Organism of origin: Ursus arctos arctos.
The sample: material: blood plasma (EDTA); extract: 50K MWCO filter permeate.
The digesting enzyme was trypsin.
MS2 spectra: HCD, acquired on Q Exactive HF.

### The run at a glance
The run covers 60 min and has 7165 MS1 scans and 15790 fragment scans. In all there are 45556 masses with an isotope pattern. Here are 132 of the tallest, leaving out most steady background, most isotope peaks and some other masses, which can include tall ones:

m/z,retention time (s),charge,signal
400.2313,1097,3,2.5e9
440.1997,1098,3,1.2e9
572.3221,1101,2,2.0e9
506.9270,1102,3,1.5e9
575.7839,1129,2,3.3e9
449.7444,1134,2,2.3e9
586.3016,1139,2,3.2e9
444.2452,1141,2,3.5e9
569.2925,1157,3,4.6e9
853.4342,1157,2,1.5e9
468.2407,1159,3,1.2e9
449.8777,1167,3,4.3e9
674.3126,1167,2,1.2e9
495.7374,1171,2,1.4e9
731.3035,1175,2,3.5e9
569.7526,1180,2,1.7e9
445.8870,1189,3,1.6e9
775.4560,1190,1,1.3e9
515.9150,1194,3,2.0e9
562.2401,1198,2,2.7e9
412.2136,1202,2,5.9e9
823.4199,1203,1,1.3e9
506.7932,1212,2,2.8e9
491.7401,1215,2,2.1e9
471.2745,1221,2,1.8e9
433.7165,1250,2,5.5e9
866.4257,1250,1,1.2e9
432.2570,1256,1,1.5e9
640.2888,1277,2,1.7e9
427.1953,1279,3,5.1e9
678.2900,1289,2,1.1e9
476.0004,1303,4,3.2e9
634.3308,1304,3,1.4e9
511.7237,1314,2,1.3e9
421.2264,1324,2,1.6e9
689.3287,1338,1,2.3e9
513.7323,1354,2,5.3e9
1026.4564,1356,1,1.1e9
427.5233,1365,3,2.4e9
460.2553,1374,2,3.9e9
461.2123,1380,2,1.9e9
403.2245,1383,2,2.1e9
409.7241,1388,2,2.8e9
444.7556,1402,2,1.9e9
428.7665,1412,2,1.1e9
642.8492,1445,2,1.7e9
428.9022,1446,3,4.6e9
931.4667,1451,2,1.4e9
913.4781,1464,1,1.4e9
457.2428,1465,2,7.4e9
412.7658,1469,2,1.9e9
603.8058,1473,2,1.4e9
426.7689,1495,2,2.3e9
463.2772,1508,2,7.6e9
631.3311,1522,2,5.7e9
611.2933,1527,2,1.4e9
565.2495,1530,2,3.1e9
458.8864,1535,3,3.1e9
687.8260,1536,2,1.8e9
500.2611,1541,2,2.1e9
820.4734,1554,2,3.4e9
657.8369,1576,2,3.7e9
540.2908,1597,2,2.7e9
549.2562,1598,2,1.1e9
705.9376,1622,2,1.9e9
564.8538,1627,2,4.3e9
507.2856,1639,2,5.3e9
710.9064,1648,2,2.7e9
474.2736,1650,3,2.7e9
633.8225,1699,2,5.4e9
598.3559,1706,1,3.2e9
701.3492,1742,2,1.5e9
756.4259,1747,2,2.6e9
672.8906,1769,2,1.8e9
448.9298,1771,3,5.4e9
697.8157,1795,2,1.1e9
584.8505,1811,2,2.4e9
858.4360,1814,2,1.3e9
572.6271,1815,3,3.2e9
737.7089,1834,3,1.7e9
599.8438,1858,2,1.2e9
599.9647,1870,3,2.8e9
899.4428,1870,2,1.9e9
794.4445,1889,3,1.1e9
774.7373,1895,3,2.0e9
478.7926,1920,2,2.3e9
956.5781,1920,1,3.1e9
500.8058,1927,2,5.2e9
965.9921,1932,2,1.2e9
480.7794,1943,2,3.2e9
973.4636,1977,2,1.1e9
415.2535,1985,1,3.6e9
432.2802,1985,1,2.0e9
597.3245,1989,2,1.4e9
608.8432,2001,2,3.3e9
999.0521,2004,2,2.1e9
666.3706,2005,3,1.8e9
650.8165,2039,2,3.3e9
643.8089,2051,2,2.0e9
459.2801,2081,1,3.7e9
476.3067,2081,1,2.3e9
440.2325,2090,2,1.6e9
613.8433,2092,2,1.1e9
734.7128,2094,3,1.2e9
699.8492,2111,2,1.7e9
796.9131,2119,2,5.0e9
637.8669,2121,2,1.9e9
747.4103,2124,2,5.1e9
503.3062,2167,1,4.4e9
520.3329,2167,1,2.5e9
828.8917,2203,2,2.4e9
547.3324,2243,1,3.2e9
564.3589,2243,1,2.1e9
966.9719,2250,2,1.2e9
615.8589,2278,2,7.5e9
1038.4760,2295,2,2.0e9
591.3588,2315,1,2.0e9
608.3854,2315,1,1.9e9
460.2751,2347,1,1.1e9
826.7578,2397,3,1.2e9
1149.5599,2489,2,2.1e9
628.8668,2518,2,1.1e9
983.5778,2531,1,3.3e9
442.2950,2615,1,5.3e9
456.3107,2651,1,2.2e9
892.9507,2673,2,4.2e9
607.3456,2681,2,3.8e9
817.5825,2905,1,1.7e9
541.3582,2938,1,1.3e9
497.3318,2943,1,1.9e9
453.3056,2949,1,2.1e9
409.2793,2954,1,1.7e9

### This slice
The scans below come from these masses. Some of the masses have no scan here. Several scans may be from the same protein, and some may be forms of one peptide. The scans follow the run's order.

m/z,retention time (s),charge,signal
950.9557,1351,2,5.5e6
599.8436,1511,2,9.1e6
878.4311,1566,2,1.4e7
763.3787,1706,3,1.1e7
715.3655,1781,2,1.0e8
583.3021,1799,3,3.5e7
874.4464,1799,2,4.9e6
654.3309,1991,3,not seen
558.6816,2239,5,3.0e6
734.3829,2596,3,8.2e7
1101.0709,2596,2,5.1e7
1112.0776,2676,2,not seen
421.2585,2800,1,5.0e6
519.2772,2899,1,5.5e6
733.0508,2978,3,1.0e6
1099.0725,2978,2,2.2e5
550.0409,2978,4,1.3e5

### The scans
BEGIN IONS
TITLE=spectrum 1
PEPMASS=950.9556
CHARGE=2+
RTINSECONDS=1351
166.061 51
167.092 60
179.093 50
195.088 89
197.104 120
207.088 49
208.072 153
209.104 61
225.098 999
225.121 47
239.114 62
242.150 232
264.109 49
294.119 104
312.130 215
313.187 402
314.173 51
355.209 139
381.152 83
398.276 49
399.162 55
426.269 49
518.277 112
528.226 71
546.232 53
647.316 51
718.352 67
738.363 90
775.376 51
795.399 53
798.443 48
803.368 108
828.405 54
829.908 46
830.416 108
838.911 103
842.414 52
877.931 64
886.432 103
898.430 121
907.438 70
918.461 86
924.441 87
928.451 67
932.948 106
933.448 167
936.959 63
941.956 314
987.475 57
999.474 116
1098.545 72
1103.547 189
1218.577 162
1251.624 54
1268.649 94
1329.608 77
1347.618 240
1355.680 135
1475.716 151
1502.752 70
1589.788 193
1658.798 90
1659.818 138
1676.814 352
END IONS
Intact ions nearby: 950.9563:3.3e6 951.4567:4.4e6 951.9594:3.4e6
Labelled peaks:
1268.649 y10+
1355.680 y11+ +S
1502.752 y12+ +F
1589.788 y13+ +S
795.399 y13++
1676.814 y14+ +S
838.911 y14++
907.438 y15++ +H
225.098 b2+ +SH
312.130 b3+ +S
399.162 b4+ +S
546.232 b5+ +F
647.316 b12++
1251.624 y10-NH3+
1658.798 y14-H2O+
829.908 y14-H2O++
898.430 y15-H2O++
207.088 b2-H2O+
294.119 b3-H2O+
381.152 b4-H2O+
528.226 b5-H2O+
197.104 a2+
941.956 p-H2O++
Best candidate: SHSSFSYLSLSPDKW[+31.9898]K (0.35); else something unlisted (0.65)

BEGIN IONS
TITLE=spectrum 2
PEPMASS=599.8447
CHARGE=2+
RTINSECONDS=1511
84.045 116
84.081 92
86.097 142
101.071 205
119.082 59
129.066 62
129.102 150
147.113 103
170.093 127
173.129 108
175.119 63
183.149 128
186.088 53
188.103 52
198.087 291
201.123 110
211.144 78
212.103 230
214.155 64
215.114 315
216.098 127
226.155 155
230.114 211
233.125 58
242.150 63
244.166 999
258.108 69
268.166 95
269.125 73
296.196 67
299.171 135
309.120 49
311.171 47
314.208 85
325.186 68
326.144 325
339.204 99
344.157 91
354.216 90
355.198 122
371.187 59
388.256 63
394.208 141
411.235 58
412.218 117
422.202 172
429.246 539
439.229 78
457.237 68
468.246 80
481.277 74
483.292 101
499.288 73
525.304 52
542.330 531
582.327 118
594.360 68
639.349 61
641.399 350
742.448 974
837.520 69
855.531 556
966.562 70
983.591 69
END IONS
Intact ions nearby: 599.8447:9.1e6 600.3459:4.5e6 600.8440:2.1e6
Labelled peaks:
147.113 y1+ +K
244.166 y2+ +P
429.246 y4+ +GQ
542.330 y5+ +L
641.399 y6+ +V
742.448 y7+ +T
855.531 y8+ +L
983.591 y9+ +Q
216.098 b3+ +GGT
344.157 b4+ +Q
457.237 b5+ +L
129.102 y1-H2O+
226.155 y2-H2O+
354.216 y3-H2O+
355.198 y3-NH3+
411.235 y4-H2O+
412.218 y4-NH3+
525.304 y5-NH3+
837.520 y8-H2O+
966.562 y9-NH3+
483.292 y9-H2O++
198.087 b3-H2O+
326.144 b4-H2O+
439.229 b5-H2O+
639.349 b7-H2O+
188.103 a3+
173.129 internal TV-CO
186.088 internal GQ
201.123 internal TV
212.103 internal TQ-H2O
214.155 internal QL-CO
230.114 internal TQ
242.150 internal QL
296.196 internal LTV-H2O
299.171 internal LGQ
314.208 internal LTV
84.045 Q-NH3 immonium
84.081 K-NH3 immonium
86.097 L/I immonium
101.071 Q immonium
Best candidate: GGTQLTVLGQPK (0.99)

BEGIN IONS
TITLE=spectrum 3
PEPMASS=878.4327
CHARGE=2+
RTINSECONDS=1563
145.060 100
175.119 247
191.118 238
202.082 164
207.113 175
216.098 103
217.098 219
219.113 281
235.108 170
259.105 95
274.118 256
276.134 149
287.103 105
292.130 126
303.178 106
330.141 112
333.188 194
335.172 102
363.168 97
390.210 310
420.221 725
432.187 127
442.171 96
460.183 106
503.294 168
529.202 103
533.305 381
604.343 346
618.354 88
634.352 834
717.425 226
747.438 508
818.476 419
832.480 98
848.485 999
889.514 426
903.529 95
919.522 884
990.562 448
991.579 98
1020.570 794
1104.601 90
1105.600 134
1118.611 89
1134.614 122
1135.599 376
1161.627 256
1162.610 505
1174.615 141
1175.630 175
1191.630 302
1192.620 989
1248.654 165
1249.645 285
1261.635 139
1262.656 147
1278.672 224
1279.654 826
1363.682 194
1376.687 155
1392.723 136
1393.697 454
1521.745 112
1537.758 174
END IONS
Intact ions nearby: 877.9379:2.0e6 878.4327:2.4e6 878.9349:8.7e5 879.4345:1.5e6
Labelled peaks:
175.119 y1+ +R
333.188 y3+ +GT
420.221 y4+ +S
533.305 y5+ +I
634.352 y6+ +T
747.438 y7+ +L
848.485 y8+ +T
919.522 y9+ +A
1020.570 y10+ +T
1135.599 y11+ +N[+0.9840]
1192.620 y12+ +G
1279.654 y13+ +S
1393.697 y14+ +N
1537.758 y16+ +GS
219.113 b2+ +FA
276.134 b3+ +G
363.168 b4+ +S
1174.615 y12-H2O+
1261.635 y13-H2O+
460.183 b5-NH3+
191.118 a2+
335.172 a4+
145.060 internal GS
202.082 internal SN
216.098 internal AGS
259.105 internal GSN
330.141 internal AGSN
Best candidate: FAGSNSGN[+0.9840]TATLTISGTR (0.75); else FAGSN[+0.9840]SGNTATLTISGTR (0.20)

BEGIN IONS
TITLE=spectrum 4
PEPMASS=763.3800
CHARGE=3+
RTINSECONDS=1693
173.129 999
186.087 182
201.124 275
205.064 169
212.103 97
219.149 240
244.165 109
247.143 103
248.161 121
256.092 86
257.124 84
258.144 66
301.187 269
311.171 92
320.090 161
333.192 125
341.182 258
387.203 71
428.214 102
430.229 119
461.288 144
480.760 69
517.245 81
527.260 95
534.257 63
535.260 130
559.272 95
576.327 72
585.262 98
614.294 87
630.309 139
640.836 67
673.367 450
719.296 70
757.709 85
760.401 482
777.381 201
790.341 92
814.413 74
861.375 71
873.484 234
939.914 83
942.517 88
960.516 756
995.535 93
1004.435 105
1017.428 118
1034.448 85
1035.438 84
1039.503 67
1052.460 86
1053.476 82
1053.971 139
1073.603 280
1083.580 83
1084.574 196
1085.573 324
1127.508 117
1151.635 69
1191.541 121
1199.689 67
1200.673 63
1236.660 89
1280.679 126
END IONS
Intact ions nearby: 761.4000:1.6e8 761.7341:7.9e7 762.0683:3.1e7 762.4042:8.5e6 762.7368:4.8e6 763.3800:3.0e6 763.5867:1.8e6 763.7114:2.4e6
Labelled peaks:
333.192 y2+ +WK
461.288 y3+ +K
673.367 y5+ +PD
760.401 y6+ +S
873.484 y7+ +L
960.516 y8+ +S
480.760 y8++
1073.603 y9+ +L
1236.660 y10+ +Y
1052.460 b10+
942.517 y8-H2O+
719.296 b6-NH3+
790.341 b7-NH3+
861.375 b8-NH3+
1034.448 b10-H2O+
1035.438 b10-NH3+
757.709 p-NH3+++
341.182 internal PDK
428.214 internal SPDK
527.260 internal PDKW
Best candidate: QSNN[+0.9840]KYAASSYLSLSPDKWK (0.50); else QSN[+0.9840]NKYAASSYLSLSPDKWK (0.40)

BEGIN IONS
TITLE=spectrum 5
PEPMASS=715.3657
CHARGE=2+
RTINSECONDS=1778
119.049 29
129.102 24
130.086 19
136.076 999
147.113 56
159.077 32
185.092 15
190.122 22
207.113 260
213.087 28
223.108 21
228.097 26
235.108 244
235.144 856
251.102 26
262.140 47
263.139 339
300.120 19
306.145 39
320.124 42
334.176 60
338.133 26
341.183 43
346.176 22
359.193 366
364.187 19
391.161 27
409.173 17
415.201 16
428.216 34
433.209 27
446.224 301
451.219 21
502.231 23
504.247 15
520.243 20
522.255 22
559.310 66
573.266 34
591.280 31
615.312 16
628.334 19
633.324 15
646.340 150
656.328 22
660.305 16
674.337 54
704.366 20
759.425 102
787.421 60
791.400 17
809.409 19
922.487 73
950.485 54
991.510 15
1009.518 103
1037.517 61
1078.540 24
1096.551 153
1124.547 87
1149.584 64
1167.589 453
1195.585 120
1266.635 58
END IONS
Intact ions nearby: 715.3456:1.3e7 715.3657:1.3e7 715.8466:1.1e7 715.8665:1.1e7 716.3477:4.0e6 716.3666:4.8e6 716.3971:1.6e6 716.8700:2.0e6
Labelled peaks:
147.113 y1+ +K
262.140 y2+ +D
359.193 y3+ +P
446.224 y4+ +S
559.310 y5+ +L
646.340 y6+ +S
759.425 y7+ +L
922.487 y8+ +Y
1009.518 y9+ +S
1096.551 y10+ +S
1167.589 y11+ +A
263.139 b2+ +YV
334.176 b3+ +A
129.102 y1-H2O+
130.086 y1-NH3+
341.183 y3-H2O+
428.216 y4-H2O+
628.334 y6-H2O+
991.510 y9-H2O+
1078.540 y10-H2O+
1149.584 y11-H2O+
235.144 a2+
159.077 internal AS
185.092 internal SP
213.087 internal PD
223.108 internal SY-CO
251.102 internal SY
300.120 internal SPD
320.124 internal SSY-H2O
338.133 internal SSY
346.176 internal SYL-H2O
364.187 internal SYL
409.173 internal ASSY
451.219 internal SSYL
136.076 Y immonium
Best candidate: YVASSYLSLSPDK (0.99)

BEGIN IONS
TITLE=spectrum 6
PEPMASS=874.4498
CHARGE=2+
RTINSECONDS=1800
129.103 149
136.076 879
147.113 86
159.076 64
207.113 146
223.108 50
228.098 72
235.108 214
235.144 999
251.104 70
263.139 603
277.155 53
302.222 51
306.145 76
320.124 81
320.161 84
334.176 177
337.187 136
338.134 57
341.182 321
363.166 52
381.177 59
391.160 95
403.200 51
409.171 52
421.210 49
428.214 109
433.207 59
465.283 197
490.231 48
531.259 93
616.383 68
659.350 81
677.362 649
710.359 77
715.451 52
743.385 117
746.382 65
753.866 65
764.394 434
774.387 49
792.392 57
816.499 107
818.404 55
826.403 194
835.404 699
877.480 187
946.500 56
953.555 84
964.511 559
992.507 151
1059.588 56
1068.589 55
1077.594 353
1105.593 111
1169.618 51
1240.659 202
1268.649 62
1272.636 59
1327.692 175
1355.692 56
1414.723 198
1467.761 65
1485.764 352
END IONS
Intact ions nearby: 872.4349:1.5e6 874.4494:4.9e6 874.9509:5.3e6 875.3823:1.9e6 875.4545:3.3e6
Against scan 5, this peptide measures about 318.17 Da heavier. The peaks in common include scan 5's b2+, b3+ and y1+. Moved by the same mass: scan 5's y3+ to 677.362 (y5+ here), y4+ to 764.394 (y6+ here), y5+ to 877.480 (y7+ here), y6+ to 964.511 (y8+ here), y7+ to 1077.594 (y9+ here).
Labelled peaks:
147.113 y1+ +K
337.187 y2+ +W[+3.9949]
465.283 y3+ +K
677.362 y5+ +PD
764.394 y6+ +S
877.480 y7+ +L
964.511 y8+ +S
1077.594 y9+ +L
1240.659 y10+ +Y
1327.692 y11+ +S
1414.723 y12+ +S
1485.764 y13+ +A
743.385 y13++
263.139 b2+ +YV
334.176 b3+ +A
421.210 b4+ +S
129.103 y1-H2O+
320.161 y2-NH3+
659.350 y5-H2O+
746.382 y6-H2O+
946.500 y8-H2O+
1059.588 y9-H2O+
1467.761 y13-H2O+
403.200 b4-H2O+
490.231 b5-H2O+
792.392 b14-H2O++
235.144 a2+
159.076 internal AS
223.108 internal SY-CO
251.104 internal SY
277.155 internal YL
320.124 internal SSY-H2O
338.134 internal SSY
341.182 internal PDK
409.171 internal ASSY
428.214 internal SPDK
531.259 internal PDKW[+3.9949]
136.076 Y immonium
Best candidate: YVASSYLSLSPDKW[+3.9949]K (0.90)

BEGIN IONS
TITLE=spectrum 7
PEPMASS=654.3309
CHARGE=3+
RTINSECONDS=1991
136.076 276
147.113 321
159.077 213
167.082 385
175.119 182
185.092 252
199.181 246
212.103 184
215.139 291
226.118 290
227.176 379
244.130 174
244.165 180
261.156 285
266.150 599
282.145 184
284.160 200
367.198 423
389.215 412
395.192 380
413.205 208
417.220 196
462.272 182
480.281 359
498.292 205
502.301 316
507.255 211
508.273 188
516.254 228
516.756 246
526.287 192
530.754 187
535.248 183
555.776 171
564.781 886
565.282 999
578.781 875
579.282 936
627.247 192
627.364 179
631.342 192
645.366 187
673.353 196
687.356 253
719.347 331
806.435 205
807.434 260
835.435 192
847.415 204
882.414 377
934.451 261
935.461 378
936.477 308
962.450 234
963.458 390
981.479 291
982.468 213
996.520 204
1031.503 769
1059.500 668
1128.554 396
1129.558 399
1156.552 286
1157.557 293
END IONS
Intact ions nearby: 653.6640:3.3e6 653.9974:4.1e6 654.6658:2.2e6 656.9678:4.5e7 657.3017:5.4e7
Labelled peaks:
147.113 y1+ +K
261.156 y2+ +N
389.215 y4+ +GA
502.301 y5+ +L
631.342 y6+ +E
847.415 y8+ +SE
934.451 y9+ +S
1031.503 y10+ +P
516.254 y10++
1128.554 y11+ +P
564.781 y11++
244.130 y2-NH3+
507.255 y10-H2O++
555.776 y11-H2O++
266.150 internal PSV-H2O
282.145 internal PPS
284.160 internal PSV
498.292 internal PSVTL
645.366 internal PSVTLF
516.756 y10++ isotope
565.282 y11++ isotope
1129.558 y11+ isotope
Best candidate: STPSVTLFPPSSEELGANK (0.99)

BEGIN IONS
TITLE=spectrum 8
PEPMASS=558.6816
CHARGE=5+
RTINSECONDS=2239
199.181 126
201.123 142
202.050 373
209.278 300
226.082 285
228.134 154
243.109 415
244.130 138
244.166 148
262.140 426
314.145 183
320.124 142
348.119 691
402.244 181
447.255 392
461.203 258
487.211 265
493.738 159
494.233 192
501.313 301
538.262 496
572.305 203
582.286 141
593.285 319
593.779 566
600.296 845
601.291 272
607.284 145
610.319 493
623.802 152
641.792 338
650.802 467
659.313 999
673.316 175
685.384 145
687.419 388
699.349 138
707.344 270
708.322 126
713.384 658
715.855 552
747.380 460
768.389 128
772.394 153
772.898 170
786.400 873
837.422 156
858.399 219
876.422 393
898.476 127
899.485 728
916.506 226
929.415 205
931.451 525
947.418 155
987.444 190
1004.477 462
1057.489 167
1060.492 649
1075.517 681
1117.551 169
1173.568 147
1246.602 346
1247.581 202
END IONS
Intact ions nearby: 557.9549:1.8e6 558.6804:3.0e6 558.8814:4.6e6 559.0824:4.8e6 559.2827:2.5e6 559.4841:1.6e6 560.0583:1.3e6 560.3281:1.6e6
Labelled peaks: no assignments
Best candidate: unassigned

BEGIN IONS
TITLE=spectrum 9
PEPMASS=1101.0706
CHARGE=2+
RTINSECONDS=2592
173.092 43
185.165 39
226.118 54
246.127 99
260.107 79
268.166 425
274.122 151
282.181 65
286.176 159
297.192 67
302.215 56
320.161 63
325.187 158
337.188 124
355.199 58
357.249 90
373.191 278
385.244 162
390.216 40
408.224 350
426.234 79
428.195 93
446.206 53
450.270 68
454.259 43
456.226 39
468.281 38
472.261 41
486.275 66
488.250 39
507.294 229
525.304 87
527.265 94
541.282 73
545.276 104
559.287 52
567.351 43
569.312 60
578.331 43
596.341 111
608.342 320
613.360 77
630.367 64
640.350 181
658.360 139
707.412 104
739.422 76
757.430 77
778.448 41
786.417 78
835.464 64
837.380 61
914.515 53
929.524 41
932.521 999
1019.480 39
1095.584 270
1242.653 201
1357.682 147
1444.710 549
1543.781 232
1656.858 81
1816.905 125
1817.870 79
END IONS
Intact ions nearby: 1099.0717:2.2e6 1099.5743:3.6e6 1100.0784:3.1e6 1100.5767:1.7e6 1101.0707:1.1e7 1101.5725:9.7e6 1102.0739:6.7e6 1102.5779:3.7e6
Labelled peaks:
337.188 y2+ +W[+3.9949]K
408.224 y3+ +A
507.294 y4+ +V
608.342 y5+ +T
707.412 y6+ +V
778.448 y7+ +A
835.464 y8+ +G
932.521 y9+ +P
1095.584 y10+ +Y
1242.653 y11+ +F
1357.682 y12+ +D
1444.710 y13+ +S
1543.781 y14+ +V
1656.858 y15+ +L
1816.905 y16+ +C[+57.0215]
173.092 b2+ +AT
286.176 b3+ +L
385.244 b4+ +V
545.276 b5+ +C[+57.0215]
658.360 b6+ +L
757.430 b7+ +V
320.161 y2-NH3+
390.216 y3-H2O+
914.515 y9-H2O+
268.166 b3-H2O+
527.265 b5-H2O+
640.350 b6-H2O+
739.422 b7-H2O+
357.249 a4+
630.367 a6+
226.118 internal PGA
246.127 internal C[+57.0215]L-CO
260.107 internal VC[+57.0215]
274.122 internal C[+57.0215]L
325.187 internal PGAV
373.191 internal LVC[+57.0215]
426.234 internal PGAVT
472.261 internal VC[+57.0215]LV
486.275 internal LVC[+57.0215]L
525.304 internal PGAVTV
Best candidate: ATLVC[+57.0215]LVSDFYPGAVTVAW[+3.9949]K (0.90)

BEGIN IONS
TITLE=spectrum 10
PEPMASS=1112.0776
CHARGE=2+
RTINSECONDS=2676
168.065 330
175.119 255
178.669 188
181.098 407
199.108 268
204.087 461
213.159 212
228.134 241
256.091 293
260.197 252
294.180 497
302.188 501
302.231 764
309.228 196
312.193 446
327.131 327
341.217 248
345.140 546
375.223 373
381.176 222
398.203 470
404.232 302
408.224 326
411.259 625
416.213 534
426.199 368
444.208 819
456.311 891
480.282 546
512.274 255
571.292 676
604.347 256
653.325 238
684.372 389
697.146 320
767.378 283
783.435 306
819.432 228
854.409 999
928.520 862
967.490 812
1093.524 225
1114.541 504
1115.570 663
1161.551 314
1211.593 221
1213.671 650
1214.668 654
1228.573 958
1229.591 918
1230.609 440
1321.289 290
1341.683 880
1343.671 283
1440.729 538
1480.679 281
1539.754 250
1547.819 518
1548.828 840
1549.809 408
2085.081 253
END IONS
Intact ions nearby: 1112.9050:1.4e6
Labelled peaks:
404.232 y3+ +AWK
604.347 y5+ +TV
928.520 y9+
1440.729 y13+
1539.754 y14+ +V
199.108 b2+ +[+26.0157]-AT
312.193 b3+ +L
411.259 b4+ +V
571.292 b5+ +C[+57.0215]
684.372 b6+ +L
783.435 b7+ +V
181.098 b2-H2O+
294.180 b3-H2O+
967.490 b9-H2O+
1114.541 b10-H2O+
228.134 internal GAV
Best candidate: [+26.0157]-ATLVC[+57.0215]LVSDFYPGAVTVAWK (0.40); else something unlisted (0.60)

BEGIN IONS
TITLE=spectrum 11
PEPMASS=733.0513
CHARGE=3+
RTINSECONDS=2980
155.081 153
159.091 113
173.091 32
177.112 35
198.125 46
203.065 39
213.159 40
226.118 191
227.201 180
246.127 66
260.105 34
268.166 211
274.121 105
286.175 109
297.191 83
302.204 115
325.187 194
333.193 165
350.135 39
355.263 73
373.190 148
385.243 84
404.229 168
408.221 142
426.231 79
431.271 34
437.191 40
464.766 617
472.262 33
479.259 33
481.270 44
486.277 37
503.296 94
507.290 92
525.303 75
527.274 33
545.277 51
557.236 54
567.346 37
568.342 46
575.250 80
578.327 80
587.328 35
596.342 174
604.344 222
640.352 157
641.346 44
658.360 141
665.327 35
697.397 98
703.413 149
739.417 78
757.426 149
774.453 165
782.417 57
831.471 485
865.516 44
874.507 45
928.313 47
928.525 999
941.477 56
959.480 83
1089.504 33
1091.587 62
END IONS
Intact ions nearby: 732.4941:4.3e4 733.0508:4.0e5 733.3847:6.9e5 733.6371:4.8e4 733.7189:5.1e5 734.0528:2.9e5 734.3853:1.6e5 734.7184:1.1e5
Compared with scan 9, this peptide measures about 3.99 Da lighter. Shared peaks include that scan's b2+, b3+, b4+, b5+, b6+ and b7+. Shifted by that mass: scan 9's y2+ to 333.193, y3+ to 404.229, y4+ to 503.296, y5+ to 604.344, y6+ to 703.413.
Labelled peaks:
333.193 y2+ +WK
404.229 y3+ +A
503.296 y4+ +V
604.344 y5+ +T
703.413 y6+ +V
774.453 y7+ +A
831.471 y8+ +G
928.525 y9+ +P
464.766 y9++
1091.587 y10+ +Y
173.091 b2+ +AT
286.175 b3+ +L
385.243 b4+ +V
545.277 b5+ +C[+57.0215]
658.360 b6+ +L
757.426 b7+ +V
959.480 b9+ +SD
155.081 b2-H2O+
268.166 b3-H2O+
640.352 b6-H2O+
739.417 b7-H2O+
941.477 b9-H2O+
203.065 internal SD
213.159 internal LV
226.118 internal PGA
246.127 internal C[+57.0215]L-CO
260.105 internal VC[+57.0215]
274.121 internal C[+57.0215]L
325.187 internal PGAV
350.135 internal SDF
373.190 internal LVC[+57.0215]
426.231 internal PGAVT
472.262 internal VC[+57.0215]LV
486.277 internal LVC[+57.0215]L
525.303 internal PGAVTV
159.091 W immonium
Best candidate: ATLVC[+57.0215]LVSDFYPGAVTVAWK (0.99)

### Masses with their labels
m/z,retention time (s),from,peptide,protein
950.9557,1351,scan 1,SHSSFSYLSLSPDKW[+31.9898]K (only a guess),"a variant or close relative of Ig-like domain-containing protein (A0A452QAK1), if the peptide is right"
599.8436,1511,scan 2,GGTQLTVLGQPK,Ig-like domain-containing protein (A0A452QAK1)
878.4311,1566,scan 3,FAGSNSGN[+0.9840]TATLTISGTR (site uncertain),Ig-like domain-containing protein (A0A452SXD3)
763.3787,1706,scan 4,QSNN[+0.9840]KYAASSYLSLSPDKWK (site uncertain),Ig-like domain-containing protein (A0A452QAK1)
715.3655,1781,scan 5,YVASSYLSLSPDK,a variant or close relative of Ig-like domain-containing protein (A0A452QAK1)
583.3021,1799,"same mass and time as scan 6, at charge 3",YVASSYLSLSPDKW[+3.9949]K,a variant or close relative of Ig-like domain-containing protein (A0A452QAK1)
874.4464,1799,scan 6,YVASSYLSLSPDKW[+3.9949]K,a variant or close relative of Ig-like domain-containing protein (A0A452QAK1)
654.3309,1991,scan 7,STPSVTLFPPSSEELGANK,Ig-like domain-containing protein (A0A452QAK1)
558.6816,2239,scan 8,no label,-
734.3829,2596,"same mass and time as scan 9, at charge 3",ATLVC[+57.0215]LVSDFYPGAVTVAW[+3.9949]K,Ig-like domain-containing protein (A0A452QAK1)
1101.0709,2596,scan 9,ATLVC[+57.0215]LVSDFYPGAVTVAW[+3.9949]K,Ig-like domain-containing protein (A0A452QAK1)
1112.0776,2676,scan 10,[+26.0157]-ATLVC[+57.0215]LVSDFYPGAVTVAWK (only a guess),"Ig-like domain-containing protein (A0A452QAK1), if the peptide is right"
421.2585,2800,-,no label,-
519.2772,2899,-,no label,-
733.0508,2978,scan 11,ATLVC[+57.0215]LVSDFYPGAVTVAWK,Ig-like domain-containing protein (A0A452QAK1)
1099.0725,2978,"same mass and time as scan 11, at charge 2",ATLVC[+57.0215]LVSDFYPGAVTVAWK,Ig-like domain-containing protein (A0A452QAK1)
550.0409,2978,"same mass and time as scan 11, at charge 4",ATLVC[+57.0215]LVSDFYPGAVTVAWK,Ig-like domain-containing protein (A0A452QAK1)

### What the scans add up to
- Scans 2, 4, 5, 6, 7, 9 and 11: 6 peptides of Ig-like domain-containing protein (A0A452QAK1, Ursus americanus) or of its close relatives. Scans 1 and 10 may belong here too.